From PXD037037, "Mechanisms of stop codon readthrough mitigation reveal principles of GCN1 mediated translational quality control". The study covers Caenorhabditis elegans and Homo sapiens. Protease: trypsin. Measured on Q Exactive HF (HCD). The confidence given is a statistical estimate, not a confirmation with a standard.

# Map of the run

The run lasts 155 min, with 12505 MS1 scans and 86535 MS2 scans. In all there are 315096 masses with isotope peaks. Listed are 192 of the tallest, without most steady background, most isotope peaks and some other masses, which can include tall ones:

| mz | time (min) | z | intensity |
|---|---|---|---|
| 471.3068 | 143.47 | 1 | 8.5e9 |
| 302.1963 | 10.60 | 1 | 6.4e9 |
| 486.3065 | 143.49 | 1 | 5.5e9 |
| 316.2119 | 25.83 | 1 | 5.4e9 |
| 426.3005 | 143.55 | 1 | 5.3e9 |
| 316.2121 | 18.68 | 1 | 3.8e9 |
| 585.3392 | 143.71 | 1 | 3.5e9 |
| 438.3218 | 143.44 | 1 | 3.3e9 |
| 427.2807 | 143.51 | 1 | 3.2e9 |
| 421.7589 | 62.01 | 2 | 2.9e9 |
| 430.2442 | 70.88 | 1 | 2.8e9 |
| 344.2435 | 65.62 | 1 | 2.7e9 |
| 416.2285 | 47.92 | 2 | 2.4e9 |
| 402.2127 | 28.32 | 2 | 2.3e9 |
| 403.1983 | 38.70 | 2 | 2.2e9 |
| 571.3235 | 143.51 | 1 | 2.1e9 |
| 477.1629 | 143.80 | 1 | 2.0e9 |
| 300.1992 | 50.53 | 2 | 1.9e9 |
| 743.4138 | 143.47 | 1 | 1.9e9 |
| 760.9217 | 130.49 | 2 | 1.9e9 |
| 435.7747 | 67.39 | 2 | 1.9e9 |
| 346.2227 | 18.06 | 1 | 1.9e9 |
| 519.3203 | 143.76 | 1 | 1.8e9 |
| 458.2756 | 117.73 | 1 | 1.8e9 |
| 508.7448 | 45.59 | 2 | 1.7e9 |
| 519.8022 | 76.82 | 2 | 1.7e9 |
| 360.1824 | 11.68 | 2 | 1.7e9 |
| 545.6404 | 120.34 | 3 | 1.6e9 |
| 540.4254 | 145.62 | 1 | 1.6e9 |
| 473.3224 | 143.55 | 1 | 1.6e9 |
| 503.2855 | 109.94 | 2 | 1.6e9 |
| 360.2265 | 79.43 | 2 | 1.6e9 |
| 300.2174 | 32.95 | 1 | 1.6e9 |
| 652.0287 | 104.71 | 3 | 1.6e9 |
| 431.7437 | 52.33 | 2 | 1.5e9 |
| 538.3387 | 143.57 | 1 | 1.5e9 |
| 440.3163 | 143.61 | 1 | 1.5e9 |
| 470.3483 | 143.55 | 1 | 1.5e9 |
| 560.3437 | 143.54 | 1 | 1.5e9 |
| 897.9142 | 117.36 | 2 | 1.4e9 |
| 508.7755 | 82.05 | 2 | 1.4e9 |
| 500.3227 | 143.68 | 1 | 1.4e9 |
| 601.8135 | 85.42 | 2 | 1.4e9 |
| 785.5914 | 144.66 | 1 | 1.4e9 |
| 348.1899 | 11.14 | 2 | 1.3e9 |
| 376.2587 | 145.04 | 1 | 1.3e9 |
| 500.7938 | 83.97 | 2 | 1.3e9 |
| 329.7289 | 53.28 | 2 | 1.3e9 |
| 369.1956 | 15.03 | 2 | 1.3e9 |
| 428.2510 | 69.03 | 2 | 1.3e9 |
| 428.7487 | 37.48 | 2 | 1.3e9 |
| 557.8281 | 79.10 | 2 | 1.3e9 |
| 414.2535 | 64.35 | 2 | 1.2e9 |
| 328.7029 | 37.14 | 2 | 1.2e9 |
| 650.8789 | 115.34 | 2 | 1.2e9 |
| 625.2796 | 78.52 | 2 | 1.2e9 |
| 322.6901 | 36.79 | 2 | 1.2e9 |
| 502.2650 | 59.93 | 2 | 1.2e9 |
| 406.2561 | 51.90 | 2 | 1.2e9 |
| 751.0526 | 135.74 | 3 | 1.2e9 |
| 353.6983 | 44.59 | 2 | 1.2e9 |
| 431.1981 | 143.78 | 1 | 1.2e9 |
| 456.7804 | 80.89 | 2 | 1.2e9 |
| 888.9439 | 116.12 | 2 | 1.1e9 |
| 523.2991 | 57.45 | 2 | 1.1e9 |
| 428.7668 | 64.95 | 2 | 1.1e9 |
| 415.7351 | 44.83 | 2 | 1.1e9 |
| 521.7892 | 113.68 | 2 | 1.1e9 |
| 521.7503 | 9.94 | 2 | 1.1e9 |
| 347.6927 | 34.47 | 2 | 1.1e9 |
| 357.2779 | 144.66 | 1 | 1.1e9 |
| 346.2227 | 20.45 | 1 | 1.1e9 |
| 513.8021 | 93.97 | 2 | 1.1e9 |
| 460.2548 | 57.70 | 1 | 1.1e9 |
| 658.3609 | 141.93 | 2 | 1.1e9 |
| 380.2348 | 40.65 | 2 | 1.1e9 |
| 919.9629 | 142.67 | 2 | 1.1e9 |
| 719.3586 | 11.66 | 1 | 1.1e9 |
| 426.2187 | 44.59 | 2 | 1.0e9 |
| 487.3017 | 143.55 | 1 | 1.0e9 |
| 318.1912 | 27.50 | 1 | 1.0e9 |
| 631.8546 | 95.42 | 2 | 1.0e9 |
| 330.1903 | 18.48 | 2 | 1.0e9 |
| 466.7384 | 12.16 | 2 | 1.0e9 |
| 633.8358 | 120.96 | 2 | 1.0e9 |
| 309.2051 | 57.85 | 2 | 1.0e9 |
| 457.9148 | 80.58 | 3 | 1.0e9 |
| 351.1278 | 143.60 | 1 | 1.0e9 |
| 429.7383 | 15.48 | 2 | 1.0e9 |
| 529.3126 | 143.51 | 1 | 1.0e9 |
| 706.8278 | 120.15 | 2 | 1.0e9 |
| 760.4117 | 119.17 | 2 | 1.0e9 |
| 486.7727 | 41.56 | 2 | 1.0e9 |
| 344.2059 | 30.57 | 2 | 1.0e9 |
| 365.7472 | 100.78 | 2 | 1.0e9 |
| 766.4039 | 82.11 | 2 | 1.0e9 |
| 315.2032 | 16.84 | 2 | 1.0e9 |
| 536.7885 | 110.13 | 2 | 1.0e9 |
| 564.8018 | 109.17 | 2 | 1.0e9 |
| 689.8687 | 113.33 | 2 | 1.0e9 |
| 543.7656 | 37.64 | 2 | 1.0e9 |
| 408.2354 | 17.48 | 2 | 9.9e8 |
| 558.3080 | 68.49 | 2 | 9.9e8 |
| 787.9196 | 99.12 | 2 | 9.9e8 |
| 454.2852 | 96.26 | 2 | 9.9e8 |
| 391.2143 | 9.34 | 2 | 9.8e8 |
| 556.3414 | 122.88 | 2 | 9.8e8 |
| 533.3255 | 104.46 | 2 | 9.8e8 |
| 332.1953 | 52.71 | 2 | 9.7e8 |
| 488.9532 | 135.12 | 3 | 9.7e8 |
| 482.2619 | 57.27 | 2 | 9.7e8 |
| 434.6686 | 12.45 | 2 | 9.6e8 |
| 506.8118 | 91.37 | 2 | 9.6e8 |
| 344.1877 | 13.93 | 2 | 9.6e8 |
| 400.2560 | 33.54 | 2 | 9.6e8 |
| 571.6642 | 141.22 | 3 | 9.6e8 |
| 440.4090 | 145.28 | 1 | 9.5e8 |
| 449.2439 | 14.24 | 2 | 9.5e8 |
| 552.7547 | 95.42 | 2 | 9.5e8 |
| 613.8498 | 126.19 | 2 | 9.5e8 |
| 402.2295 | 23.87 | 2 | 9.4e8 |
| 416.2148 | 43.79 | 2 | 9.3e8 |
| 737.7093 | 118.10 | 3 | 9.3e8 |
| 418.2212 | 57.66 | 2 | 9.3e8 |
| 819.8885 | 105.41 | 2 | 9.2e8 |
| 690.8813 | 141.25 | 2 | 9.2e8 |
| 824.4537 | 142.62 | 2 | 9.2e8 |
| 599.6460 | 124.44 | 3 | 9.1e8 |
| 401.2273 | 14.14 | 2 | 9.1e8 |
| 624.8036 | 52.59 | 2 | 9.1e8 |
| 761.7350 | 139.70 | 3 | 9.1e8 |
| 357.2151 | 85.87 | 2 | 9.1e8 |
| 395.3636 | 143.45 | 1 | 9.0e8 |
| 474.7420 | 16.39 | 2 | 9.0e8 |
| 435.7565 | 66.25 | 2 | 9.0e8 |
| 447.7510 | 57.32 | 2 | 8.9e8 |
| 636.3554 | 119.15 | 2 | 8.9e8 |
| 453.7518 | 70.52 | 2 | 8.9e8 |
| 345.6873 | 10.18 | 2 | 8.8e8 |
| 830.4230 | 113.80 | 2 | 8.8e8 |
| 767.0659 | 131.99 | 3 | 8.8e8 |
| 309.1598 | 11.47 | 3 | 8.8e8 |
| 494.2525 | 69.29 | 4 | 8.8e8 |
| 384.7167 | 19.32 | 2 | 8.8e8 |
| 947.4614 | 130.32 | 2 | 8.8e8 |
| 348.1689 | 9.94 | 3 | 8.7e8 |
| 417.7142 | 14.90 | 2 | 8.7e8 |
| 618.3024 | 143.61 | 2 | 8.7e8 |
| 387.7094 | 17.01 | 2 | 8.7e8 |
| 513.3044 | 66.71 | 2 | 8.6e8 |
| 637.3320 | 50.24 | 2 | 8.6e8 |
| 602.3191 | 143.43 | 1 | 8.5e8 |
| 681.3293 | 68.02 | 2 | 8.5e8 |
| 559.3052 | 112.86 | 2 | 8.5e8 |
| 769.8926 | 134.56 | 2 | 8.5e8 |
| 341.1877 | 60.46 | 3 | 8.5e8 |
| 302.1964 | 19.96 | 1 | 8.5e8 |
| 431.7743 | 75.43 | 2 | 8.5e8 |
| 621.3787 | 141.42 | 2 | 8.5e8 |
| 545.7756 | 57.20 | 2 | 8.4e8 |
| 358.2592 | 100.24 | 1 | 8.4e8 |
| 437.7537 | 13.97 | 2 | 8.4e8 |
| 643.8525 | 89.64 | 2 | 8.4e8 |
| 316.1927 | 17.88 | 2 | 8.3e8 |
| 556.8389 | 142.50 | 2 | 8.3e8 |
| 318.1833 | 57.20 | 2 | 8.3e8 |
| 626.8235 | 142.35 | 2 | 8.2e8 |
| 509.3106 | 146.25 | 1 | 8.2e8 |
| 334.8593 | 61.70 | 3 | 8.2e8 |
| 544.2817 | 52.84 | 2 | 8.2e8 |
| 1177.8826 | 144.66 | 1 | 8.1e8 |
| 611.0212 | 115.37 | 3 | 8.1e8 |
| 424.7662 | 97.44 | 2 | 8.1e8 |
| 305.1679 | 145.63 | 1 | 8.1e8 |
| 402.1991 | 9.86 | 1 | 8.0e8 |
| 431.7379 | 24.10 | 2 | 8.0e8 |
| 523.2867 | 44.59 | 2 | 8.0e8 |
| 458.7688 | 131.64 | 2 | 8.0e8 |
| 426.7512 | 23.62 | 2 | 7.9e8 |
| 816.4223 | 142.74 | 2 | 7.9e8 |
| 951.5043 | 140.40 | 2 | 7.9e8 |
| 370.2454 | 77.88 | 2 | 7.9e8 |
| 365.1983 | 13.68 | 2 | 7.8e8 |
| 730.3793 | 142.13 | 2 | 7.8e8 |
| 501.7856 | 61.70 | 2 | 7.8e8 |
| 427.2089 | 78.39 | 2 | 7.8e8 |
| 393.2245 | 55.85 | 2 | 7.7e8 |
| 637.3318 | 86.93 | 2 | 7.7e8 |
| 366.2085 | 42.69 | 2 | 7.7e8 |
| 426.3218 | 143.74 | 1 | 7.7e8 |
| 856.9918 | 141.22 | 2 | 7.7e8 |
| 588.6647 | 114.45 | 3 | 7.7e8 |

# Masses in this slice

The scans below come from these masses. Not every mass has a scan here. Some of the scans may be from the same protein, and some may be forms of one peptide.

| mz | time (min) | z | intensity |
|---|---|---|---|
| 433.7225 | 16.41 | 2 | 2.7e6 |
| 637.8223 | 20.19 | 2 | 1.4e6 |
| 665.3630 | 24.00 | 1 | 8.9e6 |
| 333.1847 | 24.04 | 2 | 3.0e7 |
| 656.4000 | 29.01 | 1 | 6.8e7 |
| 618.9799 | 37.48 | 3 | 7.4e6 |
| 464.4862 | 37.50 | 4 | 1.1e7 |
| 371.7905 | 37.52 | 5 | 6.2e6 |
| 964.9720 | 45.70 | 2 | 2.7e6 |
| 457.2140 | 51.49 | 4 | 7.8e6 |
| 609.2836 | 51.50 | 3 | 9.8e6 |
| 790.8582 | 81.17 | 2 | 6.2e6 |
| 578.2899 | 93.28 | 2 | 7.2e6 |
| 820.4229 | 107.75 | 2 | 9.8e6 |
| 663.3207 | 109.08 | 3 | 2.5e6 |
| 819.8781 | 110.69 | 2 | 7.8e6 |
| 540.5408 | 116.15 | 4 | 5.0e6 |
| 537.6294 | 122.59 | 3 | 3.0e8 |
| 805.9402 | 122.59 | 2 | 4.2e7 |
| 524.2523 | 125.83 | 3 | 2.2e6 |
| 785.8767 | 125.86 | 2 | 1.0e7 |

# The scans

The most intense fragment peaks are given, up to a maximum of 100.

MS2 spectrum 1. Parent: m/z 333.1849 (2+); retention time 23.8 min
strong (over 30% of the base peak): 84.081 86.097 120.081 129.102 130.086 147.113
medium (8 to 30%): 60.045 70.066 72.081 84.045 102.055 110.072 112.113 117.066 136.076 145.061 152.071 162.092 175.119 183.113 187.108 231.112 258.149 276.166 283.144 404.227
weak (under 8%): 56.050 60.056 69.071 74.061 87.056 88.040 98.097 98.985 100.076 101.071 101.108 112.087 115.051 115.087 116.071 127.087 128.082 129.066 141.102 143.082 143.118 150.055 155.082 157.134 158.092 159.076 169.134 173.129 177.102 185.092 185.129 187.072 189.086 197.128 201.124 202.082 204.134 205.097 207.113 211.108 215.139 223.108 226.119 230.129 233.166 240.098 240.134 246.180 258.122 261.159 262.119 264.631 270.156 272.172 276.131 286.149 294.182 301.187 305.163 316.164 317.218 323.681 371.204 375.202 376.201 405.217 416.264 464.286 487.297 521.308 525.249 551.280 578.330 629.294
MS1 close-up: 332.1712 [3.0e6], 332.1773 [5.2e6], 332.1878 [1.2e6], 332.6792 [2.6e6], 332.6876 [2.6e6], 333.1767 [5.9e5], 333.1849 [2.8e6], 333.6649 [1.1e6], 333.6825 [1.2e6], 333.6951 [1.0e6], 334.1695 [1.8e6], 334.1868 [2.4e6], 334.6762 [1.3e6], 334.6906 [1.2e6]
Assigned peaks:
y1 +K 147.113
y2 +V 246.180
y3 +A 317.218
y4 +F 464.286
y5 +G 521.308
y5^2 261.159
y6 +G 578.330
b2 +SG 145.061
b3 +G 202.082
y1-H2O 129.102
y1-NH3 130.086
a1 60.045
a2 117.066
internal GGF 262.119
internal GFAV 375.202
imm V 72.081
imm K-NH3 84.081
imm K 101.108
imm F 120.081
Proposed peptide: SGGFAVK
Chance of being right: 0.90
Next best: -

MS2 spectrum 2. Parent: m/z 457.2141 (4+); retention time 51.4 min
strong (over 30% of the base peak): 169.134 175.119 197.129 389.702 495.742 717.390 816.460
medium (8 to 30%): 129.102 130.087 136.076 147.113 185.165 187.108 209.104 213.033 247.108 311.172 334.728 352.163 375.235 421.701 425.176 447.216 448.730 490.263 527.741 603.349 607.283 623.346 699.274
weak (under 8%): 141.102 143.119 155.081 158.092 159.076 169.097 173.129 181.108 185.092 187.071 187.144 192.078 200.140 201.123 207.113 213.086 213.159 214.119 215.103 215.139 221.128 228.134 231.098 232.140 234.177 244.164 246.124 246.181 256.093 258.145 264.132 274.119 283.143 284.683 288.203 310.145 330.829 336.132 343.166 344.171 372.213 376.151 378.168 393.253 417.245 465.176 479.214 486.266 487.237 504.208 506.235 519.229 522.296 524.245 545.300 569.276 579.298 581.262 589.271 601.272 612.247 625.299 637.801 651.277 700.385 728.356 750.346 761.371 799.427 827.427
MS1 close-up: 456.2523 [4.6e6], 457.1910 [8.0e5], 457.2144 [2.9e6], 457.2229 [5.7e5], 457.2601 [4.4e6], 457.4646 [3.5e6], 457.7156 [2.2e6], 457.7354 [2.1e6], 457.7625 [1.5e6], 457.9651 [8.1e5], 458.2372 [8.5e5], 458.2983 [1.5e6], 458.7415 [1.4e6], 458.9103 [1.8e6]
Assigned peaks:
y1 +R 175.119
y6^2 421.701
y7^2 +D 479.214
y8^2 +P 527.741
y8^3 352.163
y9^2 +F 601.272
y12^3 +DVT 506.235
b2 +AH 209.104
b4 +TD 425.176
b5 +V 524.245
b6 +T 625.299
y1-NH3 158.092
y6-CH4SO^2 389.702
y7-CH4SO^2 447.216
y8-CH4SO^2 495.742
y8-NH3^2 519.229
y9-CH4SO^2 569.276
b6-H2O 607.283
a2 181.108
imm Y 136.076
Proposed peptide: AHTDVTFPDM[+15.9949]SNYRR
Chance of being right: 0.99
Next best: -

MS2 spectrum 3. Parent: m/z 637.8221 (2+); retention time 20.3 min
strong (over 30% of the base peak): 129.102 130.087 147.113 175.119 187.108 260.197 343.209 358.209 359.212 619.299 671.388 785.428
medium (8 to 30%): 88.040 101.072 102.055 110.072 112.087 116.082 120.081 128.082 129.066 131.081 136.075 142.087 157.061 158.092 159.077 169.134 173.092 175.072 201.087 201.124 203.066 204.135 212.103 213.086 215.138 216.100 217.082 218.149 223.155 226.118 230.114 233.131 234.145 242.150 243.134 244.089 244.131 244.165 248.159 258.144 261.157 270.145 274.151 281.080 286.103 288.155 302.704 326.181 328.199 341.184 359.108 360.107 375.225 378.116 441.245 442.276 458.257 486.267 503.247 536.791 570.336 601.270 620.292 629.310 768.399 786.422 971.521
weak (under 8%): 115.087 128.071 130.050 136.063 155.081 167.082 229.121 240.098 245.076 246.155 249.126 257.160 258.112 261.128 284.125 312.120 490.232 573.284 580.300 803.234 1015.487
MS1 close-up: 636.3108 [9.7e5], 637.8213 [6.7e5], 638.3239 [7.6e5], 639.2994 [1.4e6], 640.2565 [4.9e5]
Assigned peaks:
y1 +R 175.119
y2 +A 246.155
y3 +P 343.209
y4 +V 442.276
y5 +Q 570.336
y6 +T 671.388
y7 +N 785.428
y8 +K[+58.0055] 971.521
y8^2 486.267
y9^2 +T 536.791
y10^2 +S 580.300
b2 +DS 203.066
y1-NH3 158.092
y3-NH3 326.181
y7-NH3 768.399
b3-H2O 286.103
a1 88.040
a2 175.072
parent-NH3^2 629.310
internal TK[+58.0055]NT 503.247
imm Q 101.072
imm R-NH3 112.087
Proposed peptide: DSTK[+58.0055]NTQVPAR
Chance of being right: 0.75
Next best: something else (prob. 0.25)

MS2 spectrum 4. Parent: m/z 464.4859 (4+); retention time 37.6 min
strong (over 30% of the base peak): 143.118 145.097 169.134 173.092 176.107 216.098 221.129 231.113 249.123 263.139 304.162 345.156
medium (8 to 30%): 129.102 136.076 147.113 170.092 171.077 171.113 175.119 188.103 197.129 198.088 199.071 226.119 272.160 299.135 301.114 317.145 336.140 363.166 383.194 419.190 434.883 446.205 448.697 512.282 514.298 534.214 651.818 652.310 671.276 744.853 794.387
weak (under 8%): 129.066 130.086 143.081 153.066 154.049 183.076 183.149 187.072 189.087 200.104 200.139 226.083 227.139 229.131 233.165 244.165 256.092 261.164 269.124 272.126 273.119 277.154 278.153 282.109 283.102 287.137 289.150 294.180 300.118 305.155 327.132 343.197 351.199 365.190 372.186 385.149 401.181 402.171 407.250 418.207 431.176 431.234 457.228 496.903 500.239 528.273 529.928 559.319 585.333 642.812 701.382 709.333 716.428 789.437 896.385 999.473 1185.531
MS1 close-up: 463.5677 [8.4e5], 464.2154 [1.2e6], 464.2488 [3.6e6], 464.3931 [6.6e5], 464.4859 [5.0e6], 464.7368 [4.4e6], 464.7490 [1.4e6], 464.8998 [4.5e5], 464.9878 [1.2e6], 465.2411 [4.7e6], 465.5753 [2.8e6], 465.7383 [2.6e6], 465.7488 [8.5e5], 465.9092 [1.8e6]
Assigned peaks:
y1 +R 175.119
y2 +E 304.162
y3 +D 419.190
y4 +D 534.214
y5 +H 671.276
y5^2 336.140
y7 +PQ 896.385
y7^2 448.697
y8^3 +H 345.156
y10^2 +LR 651.818
y10^3 434.883
y11^2 +D 709.333
y12^2 +A 744.853
y12^3 496.903
y13^2 +V 794.387
y13^3 529.928
b2 +AV 171.113
y2-NH3 287.137
y3-H2O 401.181
y5-H2O^2 327.132
y10-H2O^2 642.812
a2 143.118
internal PVAD 383.194
internal LRH 407.250
internal HPQH 500.239
Proposed peptide: AVPVADLRHPQHDDER
Chance of being right: 0.99
Next best: -

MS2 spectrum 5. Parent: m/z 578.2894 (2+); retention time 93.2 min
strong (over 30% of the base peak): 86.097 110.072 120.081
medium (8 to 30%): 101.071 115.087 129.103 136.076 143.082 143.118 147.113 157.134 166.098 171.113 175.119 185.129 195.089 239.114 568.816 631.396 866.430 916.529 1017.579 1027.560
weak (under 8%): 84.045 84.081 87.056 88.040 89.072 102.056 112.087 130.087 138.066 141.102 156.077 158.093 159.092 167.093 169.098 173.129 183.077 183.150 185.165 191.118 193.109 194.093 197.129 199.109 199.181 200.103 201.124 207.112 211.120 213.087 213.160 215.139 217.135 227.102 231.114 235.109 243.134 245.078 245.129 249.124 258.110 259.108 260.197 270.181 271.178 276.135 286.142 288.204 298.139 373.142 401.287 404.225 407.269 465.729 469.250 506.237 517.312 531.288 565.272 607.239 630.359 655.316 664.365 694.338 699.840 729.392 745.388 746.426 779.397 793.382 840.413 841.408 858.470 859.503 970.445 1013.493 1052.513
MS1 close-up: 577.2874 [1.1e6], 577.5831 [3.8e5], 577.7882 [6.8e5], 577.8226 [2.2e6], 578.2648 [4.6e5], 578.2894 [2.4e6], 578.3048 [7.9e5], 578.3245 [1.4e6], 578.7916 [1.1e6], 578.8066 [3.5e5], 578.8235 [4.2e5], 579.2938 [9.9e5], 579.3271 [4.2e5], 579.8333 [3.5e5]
Assigned peaks:
y1 +K 147.113
y2 +L 260.197
y3 +F 407.269
y5 +EQ 664.365
y6 +D 779.397
y7 +S 866.430
y8 +F 1013.493
b2 +AA 143.082
y1-H2O 129.103
y1-NH3 130.087
y4-H2O 517.312
a2 115.087
imm E-H2O 84.045
imm K-NH3 84.081
imm L/I 86.097
imm D 88.040
imm Q 101.071
imm E 102.056
imm F 120.081
Proposed peptide: AAFSDEQFLK
Chance of being right: 0.99
Next best: -
Likely also present: HTGIDMVIIR/2 at m/z 577.82, with y1 175.119, b2 239.114, y2 288.204, y3 401.287, y5 631.396, y6 746.426, y7 859.503, y8 916.529, y9 1017.579

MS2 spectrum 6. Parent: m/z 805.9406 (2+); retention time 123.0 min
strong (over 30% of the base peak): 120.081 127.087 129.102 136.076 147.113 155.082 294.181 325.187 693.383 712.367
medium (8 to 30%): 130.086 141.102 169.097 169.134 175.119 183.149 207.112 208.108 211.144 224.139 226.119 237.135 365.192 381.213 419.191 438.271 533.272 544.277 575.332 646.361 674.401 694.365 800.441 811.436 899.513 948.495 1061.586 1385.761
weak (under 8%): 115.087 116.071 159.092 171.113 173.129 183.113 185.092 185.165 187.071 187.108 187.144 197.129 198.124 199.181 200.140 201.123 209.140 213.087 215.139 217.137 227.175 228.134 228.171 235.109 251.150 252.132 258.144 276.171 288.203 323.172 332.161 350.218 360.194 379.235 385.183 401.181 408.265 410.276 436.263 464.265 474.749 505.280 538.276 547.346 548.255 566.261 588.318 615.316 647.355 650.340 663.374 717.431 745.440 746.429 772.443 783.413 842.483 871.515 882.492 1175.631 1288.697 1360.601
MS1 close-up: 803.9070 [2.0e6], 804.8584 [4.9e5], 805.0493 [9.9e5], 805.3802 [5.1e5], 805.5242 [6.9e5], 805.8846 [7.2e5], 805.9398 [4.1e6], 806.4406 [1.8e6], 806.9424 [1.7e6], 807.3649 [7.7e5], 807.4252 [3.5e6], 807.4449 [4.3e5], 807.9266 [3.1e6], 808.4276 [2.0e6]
Assigned peaks:
y1 +K 147.113
y2 +F 294.181
y3 +S 381.213
y4 +Y 544.277
y5 +A 615.316
y6 +P 712.367
y7 +V 811.436
y8 +H 948.495
y8^2 474.749
y9 +L 1061.586
y10 +N 1175.631
y10^2 588.318
y11 +L 1288.697
y12 +P 1385.761
y12^2 693.383
b2 +GP 155.082
b3 +A 226.119
b4 +P 323.172
b8 800.441
b9 +V 899.513
y1-H2O 129.102
y1-NH3 130.086
y2-H2O 276.171
b3-H2O 208.108
b6-NH3 533.272
b7-NH3 646.361
b8-NH3 783.413
b9-NH3 882.492
b13-H2O^2 650.340
a2 127.087
a3 198.124
a8 772.443
a9 871.515
internal PA-CO 141.102
internal PA 169.097
internal VP-CO 169.134
internal PL-CO 183.149
internal VP 197.129
internal LN-CO 200.140
internal AY-CO 207.112
internal HV-CO 209.140
internal PL 211.144
internal LN 228.134
internal AY 235.109
internal HV 237.135
internal LH 251.150
internal PLN 325.187
internal PAY 332.161
internal LHV 350.218
internal NLH 365.192
internal PAPL 379.235
internal PAYS 419.191
internal PLNL 438.271
internal NLHV 464.265
internal PAYSF 566.261
internal PLNLH 575.332
internal PLNLHV 674.401
imm F 120.081
imm Y 136.076
Proposed peptide: GPAPLNLHVPAYSFK
Chance of being right: 0.99
Next best: -

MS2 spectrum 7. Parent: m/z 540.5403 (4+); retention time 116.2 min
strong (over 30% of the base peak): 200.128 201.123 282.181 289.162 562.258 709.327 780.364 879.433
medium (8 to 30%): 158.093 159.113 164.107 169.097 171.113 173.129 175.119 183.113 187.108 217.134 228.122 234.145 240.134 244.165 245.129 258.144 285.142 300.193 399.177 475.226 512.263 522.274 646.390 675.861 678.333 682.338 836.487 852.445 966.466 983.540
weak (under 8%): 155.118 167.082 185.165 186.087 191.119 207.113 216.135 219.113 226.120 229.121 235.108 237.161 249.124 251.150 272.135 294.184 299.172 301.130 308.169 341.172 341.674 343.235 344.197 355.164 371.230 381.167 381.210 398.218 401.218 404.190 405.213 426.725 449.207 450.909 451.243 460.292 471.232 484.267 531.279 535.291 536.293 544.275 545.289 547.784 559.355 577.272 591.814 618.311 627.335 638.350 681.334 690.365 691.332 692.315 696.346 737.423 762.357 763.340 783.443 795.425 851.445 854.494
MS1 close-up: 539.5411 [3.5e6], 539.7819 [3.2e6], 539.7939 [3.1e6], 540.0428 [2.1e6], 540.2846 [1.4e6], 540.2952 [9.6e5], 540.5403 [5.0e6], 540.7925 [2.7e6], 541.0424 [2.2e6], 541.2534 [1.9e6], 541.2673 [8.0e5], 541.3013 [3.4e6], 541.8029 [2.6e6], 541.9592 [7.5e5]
Assigned peaks:
y1 +R 175.119
y4 +ALT 460.292
y5 +V 559.355
y6 +S 646.390
y7 +H 783.443
y8 +A 854.494
y9 +E 983.540
y11^2 +AQ 591.814
y12^2 +A 627.335
y13^2 +P 675.861
y13^3 450.909
b3 +HFN 399.177
b4 +I 512.263
b6 +PS 696.346
b7^2 +L 405.213
y1-NH3 158.093
y8-H2O 836.487
y10-NH3^2 547.784
b3-H2O 381.167
b6-H2O 678.333
a4 484.267
parent-NH3^4 536.293
y13^3 M+1 451.243
Proposed peptide: HFNIPSLPAAQEAHSVALTR
Chance of being right: 0.90
Next best: -

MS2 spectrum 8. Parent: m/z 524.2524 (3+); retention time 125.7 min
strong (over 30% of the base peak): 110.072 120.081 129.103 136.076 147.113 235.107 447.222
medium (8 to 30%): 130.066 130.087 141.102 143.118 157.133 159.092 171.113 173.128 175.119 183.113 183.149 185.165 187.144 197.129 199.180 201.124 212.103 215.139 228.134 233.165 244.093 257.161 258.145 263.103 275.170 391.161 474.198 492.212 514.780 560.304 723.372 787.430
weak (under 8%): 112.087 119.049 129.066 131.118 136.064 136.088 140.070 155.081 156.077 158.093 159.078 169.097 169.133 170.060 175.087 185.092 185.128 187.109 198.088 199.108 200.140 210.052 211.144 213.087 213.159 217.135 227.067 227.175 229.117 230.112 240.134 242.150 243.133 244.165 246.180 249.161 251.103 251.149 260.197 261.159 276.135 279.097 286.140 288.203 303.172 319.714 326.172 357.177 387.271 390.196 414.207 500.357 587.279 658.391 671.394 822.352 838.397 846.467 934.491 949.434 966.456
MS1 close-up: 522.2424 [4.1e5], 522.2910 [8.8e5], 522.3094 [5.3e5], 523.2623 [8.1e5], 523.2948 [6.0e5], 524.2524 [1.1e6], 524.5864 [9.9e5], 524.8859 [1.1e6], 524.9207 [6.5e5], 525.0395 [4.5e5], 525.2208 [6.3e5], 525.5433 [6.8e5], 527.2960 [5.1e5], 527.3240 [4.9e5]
Assigned peaks:
y1 +K 147.113
y2 +Q 275.170
y3 +D 390.196
y4 +G 447.222
y5 +L 560.304
y6 +Y 723.372
y7 +D 838.397
y8 +Q 966.456
b2 +DF 263.103
b3 +Q 391.161
b4 +T 492.212
y1-H2O 129.103
y1-NH3 130.087
y2-H2O 257.161
y2-NH3 258.145
y8-NH3 949.434
b4-H2O 474.198
b5-H2O 587.279
a2 235.107
internal LG-CO 143.118
internal LG 171.113
internal TI-CO 187.144
internal TI-H2O 197.129
internal QT-H2O 212.103
internal TI 215.139
internal QT 230.112
internal IQ 242.150
internal QD 244.093
internal DY-CO 251.103
internal FQ 276.135
internal DY 279.097
internal LGD 286.140
internal IQD 357.177
imm F 120.081
imm Y 136.076
Proposed peptide: DFQTIQDYLGDQK
Chance of being right: 0.99
Next best: -

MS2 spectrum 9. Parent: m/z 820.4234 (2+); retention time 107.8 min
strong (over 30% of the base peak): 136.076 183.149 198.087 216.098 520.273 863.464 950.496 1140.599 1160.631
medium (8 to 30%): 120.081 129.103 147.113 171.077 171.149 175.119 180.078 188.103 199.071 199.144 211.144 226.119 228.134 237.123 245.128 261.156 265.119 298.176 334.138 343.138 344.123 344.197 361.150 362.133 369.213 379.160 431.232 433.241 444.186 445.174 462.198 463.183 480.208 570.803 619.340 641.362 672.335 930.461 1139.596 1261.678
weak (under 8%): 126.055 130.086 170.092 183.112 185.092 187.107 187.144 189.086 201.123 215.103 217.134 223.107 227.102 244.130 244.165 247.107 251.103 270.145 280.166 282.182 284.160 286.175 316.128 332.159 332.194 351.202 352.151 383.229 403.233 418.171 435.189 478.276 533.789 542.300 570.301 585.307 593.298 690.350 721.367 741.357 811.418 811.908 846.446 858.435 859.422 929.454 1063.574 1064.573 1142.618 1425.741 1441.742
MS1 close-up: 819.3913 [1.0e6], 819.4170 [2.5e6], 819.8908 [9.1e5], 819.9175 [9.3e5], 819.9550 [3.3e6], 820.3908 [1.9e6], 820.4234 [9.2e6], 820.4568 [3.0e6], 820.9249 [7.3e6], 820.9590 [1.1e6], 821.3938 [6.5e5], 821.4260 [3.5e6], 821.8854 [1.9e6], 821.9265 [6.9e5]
Assigned peaks:
y1 +K 147.113
y2 +N 261.156
y3 +A 332.194
y4 +T 433.241
y5 +S 520.273
y6 +V 619.340
y8 +PF 863.464
y9 +S 950.496
y10 +I 1063.574
y11 +P 1160.631
y12 +T 1261.678
b2 +QS 216.098
b3 +Y 379.160
b4 +T 480.208
b6 +PI 690.350
y1-H2O 129.103
y1-NH3 130.086
y2-NH3 244.130
y8-NH3 846.446
y11-H2O 1142.618
b2-H2O 198.087
b2-NH3 199.071
b3-H2O 361.150
b3-NH3 362.133
b4-H2O 462.198
b4-NH3 463.183
b6-H2O 672.335
a2 188.103
parent-H2O^2 811.418
parent-NH3^2 811.908
internal ST-H2O 171.077
internal IS-H2O 183.112
internal PI-CO 183.149
internal SP 185.092
internal VS 187.107
internal ST 189.086
internal IS 201.123
internal PI 211.144
internal PF-CO 217.134
internal SY-CO 223.107
internal YT-CO 237.123
internal PF 245.128
internal YT-H2O 247.107
internal SY 251.103
internal YT 265.119
internal PIS-H2O 280.166
internal PIS 298.176
internal SPF 332.159
internal SYT-H2O 334.138
internal PFV 344.197
internal SYT 352.151
internal SPFV 431.232
internal PISPF 542.300
internal PISPFV 641.362
imm F 120.081
imm Y 136.076
y10 M+1 1064.573
Proposed peptide: QSYTPISPFVSTANK
Chance of being right: 0.99
Next best: -

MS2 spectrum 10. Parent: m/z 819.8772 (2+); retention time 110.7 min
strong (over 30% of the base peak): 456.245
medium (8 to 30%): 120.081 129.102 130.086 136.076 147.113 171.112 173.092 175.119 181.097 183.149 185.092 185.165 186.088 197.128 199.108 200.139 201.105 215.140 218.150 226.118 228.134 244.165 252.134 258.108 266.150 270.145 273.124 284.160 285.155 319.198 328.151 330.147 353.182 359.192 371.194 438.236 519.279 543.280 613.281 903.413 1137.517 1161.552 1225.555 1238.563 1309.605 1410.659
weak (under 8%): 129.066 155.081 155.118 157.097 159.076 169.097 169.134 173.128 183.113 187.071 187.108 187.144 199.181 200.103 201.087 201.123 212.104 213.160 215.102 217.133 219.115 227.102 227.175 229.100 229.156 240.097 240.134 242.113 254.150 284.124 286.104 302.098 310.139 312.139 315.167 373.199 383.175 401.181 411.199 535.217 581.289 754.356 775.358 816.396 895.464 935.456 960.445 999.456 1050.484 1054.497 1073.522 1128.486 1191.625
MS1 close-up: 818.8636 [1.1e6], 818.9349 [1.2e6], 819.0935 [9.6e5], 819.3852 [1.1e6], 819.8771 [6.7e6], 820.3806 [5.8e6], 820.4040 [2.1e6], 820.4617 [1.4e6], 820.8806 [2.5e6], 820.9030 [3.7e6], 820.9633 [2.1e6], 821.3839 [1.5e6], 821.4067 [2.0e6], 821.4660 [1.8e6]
Assigned peaks:
y1 +K 147.113
y3 +PD 359.192
y4 +P 456.245
y5 +S 543.280
y7 +SW 816.396
y8 +S 903.413
y9 +F 1050.484
y10 +S 1137.517
y11 +T 1238.563
y12 +A 1309.605
y13 +T 1410.659
y14^2 +P 754.356
b2 +MP 229.100
b3 +T 330.147
b4 +A 401.181
y1-H2O 129.102
y1-NH3 130.086
y4-H2O 438.236
b3-H2O 312.139
b4-H2O 383.175
a2 201.105
internal PTA-H2O 252.134
internal PTA 270.145
internal PPD 310.139
internal PTAT 371.194
imm F 120.081
Proposed peptide: MPTATSFSSWSPPDK
Chance of being right: 0.99
Next best: -

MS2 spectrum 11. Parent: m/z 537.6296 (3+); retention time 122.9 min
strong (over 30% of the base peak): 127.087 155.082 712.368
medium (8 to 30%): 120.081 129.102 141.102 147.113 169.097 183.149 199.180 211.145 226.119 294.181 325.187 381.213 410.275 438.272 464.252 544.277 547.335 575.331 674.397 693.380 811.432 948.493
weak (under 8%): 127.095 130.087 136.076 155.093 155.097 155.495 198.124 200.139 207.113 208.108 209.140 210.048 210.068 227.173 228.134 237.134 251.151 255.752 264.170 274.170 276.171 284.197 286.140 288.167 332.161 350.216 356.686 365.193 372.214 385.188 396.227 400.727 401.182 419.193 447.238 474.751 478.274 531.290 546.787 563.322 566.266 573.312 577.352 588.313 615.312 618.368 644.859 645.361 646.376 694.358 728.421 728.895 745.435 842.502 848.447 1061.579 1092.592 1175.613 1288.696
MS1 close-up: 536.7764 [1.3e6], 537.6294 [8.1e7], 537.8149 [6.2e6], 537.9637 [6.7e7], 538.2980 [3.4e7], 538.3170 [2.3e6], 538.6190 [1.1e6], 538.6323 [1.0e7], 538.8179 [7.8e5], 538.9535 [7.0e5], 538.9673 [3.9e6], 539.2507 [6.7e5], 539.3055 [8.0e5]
Same neutral mass as scan 6, at another charge and at about the same time. Recurring here: that scan's y7, y8, y8^2, y9, y10, y10^2, y11 and y12^2.
Assigned peaks:
y1 +K 147.113
y2 +F 294.181
y3 +S 381.213
y4 +Y 544.277
y5 +A 615.312
y6 +P 712.368
y6^2 356.686
y7 +V 811.432
y8 +H 948.493
y8^2 474.751
y9 +L 1061.579
y9^2 531.290
y10 +N 1175.613
y10^2 588.313
y11 +L 1288.696
y11^2 644.859
y12^2 +P 693.380
y13^2 +A 728.895
b2 +GP 155.082
b3 +A 226.119
b8^2 400.727
y1-H2O 129.102
y1-NH3 130.087
y2-H2O 276.171
y6-H2O 694.358
b3-H2O 208.108
b7-H2O 645.361
a2 127.087
a3 198.124
internal PA-CO 141.102
internal PA 169.097
internal PL-CO 183.149
internal LN-CO 200.139
internal HV-CO 209.140
internal PL 211.145
internal LN 228.134
internal HV 237.134
internal LH 251.151
internal PLN 325.187
internal PAY 332.161
internal LHV 350.216
internal NLH 365.193
internal APLN 396.227
internal PAYS 419.193
internal PLNL 438.272
internal LNLH 478.274
internal PLNLH 575.331
internal PLNLHV 674.397
imm F 120.081
imm Y 136.076
Proposed peptide: GPAPLNLHVPAYSFK
Chance of being right: 0.99
Next best: -

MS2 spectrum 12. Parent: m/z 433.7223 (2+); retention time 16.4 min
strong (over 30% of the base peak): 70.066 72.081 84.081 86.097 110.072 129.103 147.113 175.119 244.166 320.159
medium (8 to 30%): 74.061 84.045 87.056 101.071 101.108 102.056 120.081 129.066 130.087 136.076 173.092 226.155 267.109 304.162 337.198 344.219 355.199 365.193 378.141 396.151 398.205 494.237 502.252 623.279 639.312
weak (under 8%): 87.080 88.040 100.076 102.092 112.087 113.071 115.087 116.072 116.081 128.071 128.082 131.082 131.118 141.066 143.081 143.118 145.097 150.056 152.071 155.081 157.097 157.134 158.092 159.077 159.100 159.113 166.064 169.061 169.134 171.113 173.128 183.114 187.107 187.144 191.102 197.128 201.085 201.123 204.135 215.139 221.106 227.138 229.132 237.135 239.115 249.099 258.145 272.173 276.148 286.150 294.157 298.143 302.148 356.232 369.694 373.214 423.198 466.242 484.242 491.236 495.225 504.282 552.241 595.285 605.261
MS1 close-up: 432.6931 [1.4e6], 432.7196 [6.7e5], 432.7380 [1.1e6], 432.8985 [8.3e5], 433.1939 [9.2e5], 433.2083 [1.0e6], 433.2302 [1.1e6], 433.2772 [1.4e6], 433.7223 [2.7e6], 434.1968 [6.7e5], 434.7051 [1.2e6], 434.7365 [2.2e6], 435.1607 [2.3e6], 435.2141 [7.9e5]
Assigned peaks:
y1 +K 147.113
y2 +P 244.166
y4 +EE 502.252
y5 +H 639.312
y5^2 320.159
y6^2 +V 369.694
y7^2 +G 398.205
b2 +AG 129.066
b4 +VH 365.193
b5 +E 494.237
b6 +E 623.279
y1-H2O 129.103
y1-NH3 130.087
y2-H2O 226.155
y2-NH3 227.138
y3-H2O 355.199
y4-H2O 484.242
a2 101.071
a4 337.198
a5 466.242
a6 595.285
internal GV 157.097
internal VH 237.135
internal HE-CO 239.115
internal HE-H2O 249.099
internal HE 267.109
internal GVH 294.157
internal HEE-H2O 378.141
internal HEE 396.151
internal GVHE 423.198
imm P 70.066
imm V 72.081
imm E-H2O 84.045
imm K-NH3 84.081
imm K 101.108
imm E 102.056
imm H 110.072
Proposed peptide: AGVHEEPK
Chance of being right: 0.99
Next best: -

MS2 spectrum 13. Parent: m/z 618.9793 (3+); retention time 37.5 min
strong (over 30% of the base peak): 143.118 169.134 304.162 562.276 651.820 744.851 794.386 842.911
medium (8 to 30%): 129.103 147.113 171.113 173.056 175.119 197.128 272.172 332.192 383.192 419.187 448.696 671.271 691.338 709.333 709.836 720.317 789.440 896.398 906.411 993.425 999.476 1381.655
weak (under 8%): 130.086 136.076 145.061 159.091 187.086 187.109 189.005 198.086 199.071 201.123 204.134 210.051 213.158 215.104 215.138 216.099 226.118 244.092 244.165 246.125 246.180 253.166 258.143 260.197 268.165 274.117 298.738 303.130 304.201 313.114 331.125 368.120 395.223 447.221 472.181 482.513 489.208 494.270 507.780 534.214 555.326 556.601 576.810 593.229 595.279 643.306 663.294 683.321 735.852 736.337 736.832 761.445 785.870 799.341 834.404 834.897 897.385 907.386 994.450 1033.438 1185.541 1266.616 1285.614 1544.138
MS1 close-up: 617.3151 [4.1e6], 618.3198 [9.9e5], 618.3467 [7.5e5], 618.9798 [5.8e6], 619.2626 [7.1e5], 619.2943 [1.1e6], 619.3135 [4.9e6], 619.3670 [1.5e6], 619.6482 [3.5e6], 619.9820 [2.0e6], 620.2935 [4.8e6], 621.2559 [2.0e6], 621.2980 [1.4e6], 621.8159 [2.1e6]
Same neutral mass as scan 4, in a different charge state and at about the same time. Recurring here: that scan's y4, y5, y7, y7^2, y10^2, y11^2, y12^2 and y13^2.
Assigned peaks:
y1 +R 175.119
y2 +E 304.162
y3 +D 419.187
y4 +D 534.214
y5 +H 671.271
y6 +Q 799.341
y7 +P 896.398
y7^2 448.696
y8 +H 1033.438
y9^2 +R 595.279
y10^2 +L 651.820
y11^2 +D 709.333
y12^2 +A 744.851
y13^2 +V 794.386
y14^2 +P 842.911
y14^3 562.276
b2 +AV 171.113
b3 +P 268.165
y10-NH3 1285.614
y10-NH3^2 643.306
y12-H2O^2 735.852
y12-NH3^2 736.337
y13-NH3^2 785.870
y14-NH3^2 834.404
a2 143.118
internal VP-CO 169.134
internal VP 197.128
internal PQ 226.118
internal HDD 368.120
internal PVAD 383.192
internal PQHDD 593.229
y11^2 M+1 709.836
y12-NH3^2 M+1 736.832
Proposed peptide: AVPVADLRHPQHDDER
Chance of being right: 0.99
Next best: -

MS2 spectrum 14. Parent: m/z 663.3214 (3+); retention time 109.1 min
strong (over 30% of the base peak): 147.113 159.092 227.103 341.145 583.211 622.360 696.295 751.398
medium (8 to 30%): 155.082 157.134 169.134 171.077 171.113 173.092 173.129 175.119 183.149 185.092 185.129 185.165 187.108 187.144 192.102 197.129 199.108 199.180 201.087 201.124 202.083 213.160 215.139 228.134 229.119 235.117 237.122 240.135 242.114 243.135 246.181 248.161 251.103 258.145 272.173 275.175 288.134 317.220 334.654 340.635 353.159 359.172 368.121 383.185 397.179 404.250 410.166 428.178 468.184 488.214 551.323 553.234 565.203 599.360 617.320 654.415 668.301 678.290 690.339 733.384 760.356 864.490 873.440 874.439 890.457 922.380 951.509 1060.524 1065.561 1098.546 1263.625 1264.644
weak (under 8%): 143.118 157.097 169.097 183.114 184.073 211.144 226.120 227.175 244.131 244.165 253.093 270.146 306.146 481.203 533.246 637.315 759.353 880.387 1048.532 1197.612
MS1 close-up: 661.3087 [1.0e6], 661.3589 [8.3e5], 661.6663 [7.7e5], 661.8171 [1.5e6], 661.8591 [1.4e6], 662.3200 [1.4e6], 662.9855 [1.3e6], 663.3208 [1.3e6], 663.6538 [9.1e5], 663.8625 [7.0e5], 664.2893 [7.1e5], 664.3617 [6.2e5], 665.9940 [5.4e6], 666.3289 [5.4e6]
Assigned peaks:
y1 +K 147.113
y2 +V 246.181
y3 +A 317.220
y4 +S 404.250
y5 +F 551.323
y6 +A 622.360
y7 +E 751.398
y8 +L 864.490
y9 +S 951.509
y10 +N 1065.561
b4 353.159
b5 +D 468.184
b6 +D 583.211
b7 +I 696.295
b8^2 +P 397.179
b9 +E 922.380
y7-H2O 733.384
y10-NH3 1048.532
y12-H2O^2 637.315
b6-H2O 565.203
b7-H2O 678.290
b11-H2O^2 553.234
a7 668.301
internal SAV-H2O 240.135
internal SAV 258.145
internal AFS-H2O 288.134
internal AFS 306.146
internal PEN 341.145
internal HDD 368.121
internal PENS 428.178
internal HDDI 481.203
Proposed peptide: GSAHDDIPENSLEAFSAVK isolated at M+1
Chance of being right: 0.99
Next best: -

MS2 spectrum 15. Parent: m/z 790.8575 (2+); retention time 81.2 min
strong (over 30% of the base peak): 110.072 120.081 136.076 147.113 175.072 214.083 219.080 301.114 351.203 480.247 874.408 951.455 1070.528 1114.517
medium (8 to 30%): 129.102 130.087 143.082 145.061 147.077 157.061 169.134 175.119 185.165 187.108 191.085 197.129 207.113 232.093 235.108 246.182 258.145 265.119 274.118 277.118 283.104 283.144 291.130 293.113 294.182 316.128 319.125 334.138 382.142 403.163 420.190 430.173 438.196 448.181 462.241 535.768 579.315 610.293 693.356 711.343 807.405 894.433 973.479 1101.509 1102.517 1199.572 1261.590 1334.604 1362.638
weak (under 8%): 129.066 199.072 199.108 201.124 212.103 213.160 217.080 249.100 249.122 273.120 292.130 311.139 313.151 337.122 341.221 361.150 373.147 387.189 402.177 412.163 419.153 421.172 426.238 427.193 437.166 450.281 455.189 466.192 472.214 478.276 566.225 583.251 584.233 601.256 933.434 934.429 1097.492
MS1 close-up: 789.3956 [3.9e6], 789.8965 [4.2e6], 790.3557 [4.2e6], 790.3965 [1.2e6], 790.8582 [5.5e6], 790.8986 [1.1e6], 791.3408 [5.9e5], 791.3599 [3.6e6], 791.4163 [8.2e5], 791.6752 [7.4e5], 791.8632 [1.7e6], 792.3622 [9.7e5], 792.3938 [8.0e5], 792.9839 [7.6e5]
Assigned peaks:
y1 +R 175.119
y5 610.293
y6 +T 711.343
y7 +Y 874.408
y8 +V 973.479
y9 +P 1070.528
y9^2 535.768
y10 +E 1199.572
y11 +Y 1362.638
b2 +SM 219.080
b3 +Y 382.142
a2 191.085
imm Y 136.076
Proposed peptide: SMYEPVYTSQYGR
Chance of being right: 0.99
Next best: -
Likely also present: SSGSFYGSNNVEGFK/2 at m/z 790.35, with y1 147.113, b2 175.072, b3 232.093, y2 294.182, b4 319.125, y3 351.203, b5 466.192, y4 480.247, y5 579.315, y6 693.356, y7 807.405, y8 894.433, y9 951.455, y10 1114.517, y11 1261.590

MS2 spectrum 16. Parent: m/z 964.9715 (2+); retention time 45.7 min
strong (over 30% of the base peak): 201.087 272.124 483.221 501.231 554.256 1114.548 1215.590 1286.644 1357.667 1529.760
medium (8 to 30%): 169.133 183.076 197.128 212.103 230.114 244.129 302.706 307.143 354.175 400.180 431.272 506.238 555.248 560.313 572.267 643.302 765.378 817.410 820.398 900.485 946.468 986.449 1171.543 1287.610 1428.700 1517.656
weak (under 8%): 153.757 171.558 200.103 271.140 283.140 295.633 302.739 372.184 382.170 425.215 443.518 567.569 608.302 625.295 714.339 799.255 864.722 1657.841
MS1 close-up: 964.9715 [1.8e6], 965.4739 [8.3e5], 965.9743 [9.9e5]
Assigned peaks:
y3 +QRK 431.272
y4 +E 560.313
y6 +QE 817.410
y7 +E 946.468
y9 +PA 1114.548
y10 +T 1215.590
y10^2 608.302
y11 +A 1286.644
y12 +A 1357.667
y13 +A 1428.700
y14 +T 1529.760
y14^2 765.378
y15 +Q 1657.841
b2 +[+42.0106]-SA 201.087
b3 +A 272.124
b4 +Q 400.180
b5 +T 501.231
b6 +A 572.267
b7 +A 643.302
b8 +A 714.339
y15-H2O^2 820.398
b2-H2O 183.076
b4-H2O 382.170
b5-H2O 483.221
b6-H2O 554.256
b6-NH3 555.248
b7-H2O 625.295
a3 244.129
a4 372.184
internal AQ 200.103
internal QT-H2O 212.103
internal QT 230.114
internal AAQ 271.140
Proposed peptide: [+42.0106]-SAAQTAAATPAEQEEQRK
Chance of being right: 0.99
Next best: -

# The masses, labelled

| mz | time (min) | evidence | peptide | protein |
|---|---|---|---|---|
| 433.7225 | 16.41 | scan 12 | AGVHEEPK | HIG1 domain-containing protein (Q21524) |
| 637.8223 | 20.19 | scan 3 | DSTK[+58.0055]NTQVPAR (uncertain) | isp-1, if the peptide is right |
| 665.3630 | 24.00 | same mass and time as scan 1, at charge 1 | SGGFAVK | isp-1 |
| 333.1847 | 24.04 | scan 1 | SGGFAVK | isp-1 |
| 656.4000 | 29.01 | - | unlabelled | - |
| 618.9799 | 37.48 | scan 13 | AVPVADLRHPQHDDER | isp-1 |
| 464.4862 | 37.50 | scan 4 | AVPVADLRHPQHDDER | isp-1 |
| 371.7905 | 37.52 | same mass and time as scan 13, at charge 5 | AVPVADLRHPQHDDER | isp-1 |
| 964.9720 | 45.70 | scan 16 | [+42.0106]-SAAQTAAATPAEQEEQRK | pfd-2 |
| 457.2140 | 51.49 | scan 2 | AHTDVTFPDM[+15.9949]SNYRR | isp-1 |
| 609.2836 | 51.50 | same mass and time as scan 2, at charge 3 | AHTDVTFPDM[+15.9949]SNYRR | isp-1 |
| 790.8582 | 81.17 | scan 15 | SMYEPVYTSQYGR | Aggrecan core protein (Q8MXJ1) |
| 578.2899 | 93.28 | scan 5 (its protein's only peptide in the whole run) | AAFSDEQFLK | FBA_2 domain-containing protein (Q9GUI8) (rests on one peptide) |
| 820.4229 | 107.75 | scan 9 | QSYTPISPFVSTANK | Aggrecan core protein (Q8MXJ1) |
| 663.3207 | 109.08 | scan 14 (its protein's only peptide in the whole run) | GSAHDDIPENSLEAFSAVK isolated at M+1 | GP-PDE domain-containing protein (Q23244) (rests on one peptide) |
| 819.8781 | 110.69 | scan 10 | MPTATSFSSWSPPDK | Aggrecan core protein (Q8MXJ1) |
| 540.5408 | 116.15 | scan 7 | HFNIPSLPAAQEAHSVALTR | cdr-2 |
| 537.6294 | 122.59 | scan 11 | GPAPLNLHVPAYSFK | isp-1 |
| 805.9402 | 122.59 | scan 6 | GPAPLNLHVPAYSFK | isp-1 |
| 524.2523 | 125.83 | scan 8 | DFQTIQDYLGDQK | cdr-2 |
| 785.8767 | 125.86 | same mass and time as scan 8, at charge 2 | DFQTIQDYLGDQK | cdr-2 |

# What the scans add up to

- Scans 1, 2, 4, 6, 11 and 13: 4 peptides of Cytochrome b-c1 complex subunit Rieske, mitochondrial (isp-1, O44512). These scans cover residues 7-13, 79-93, 190-205 and 253-267 of its 276 residues. Scan 3 may belong here too.
- Scans 7 and 8: 2 peptides of CaDmium Responsive (cdr-2, G5ECX9). These scans cover residues 116-135 and 208-220 of its 278 residues.
- Scans 9, 10 and 15: 3 peptides of Aggrecan core protein (CELE_T23E7.2, Q8MXJ1). These scans cover residues 624-653 and 869-881 of its 908 residues.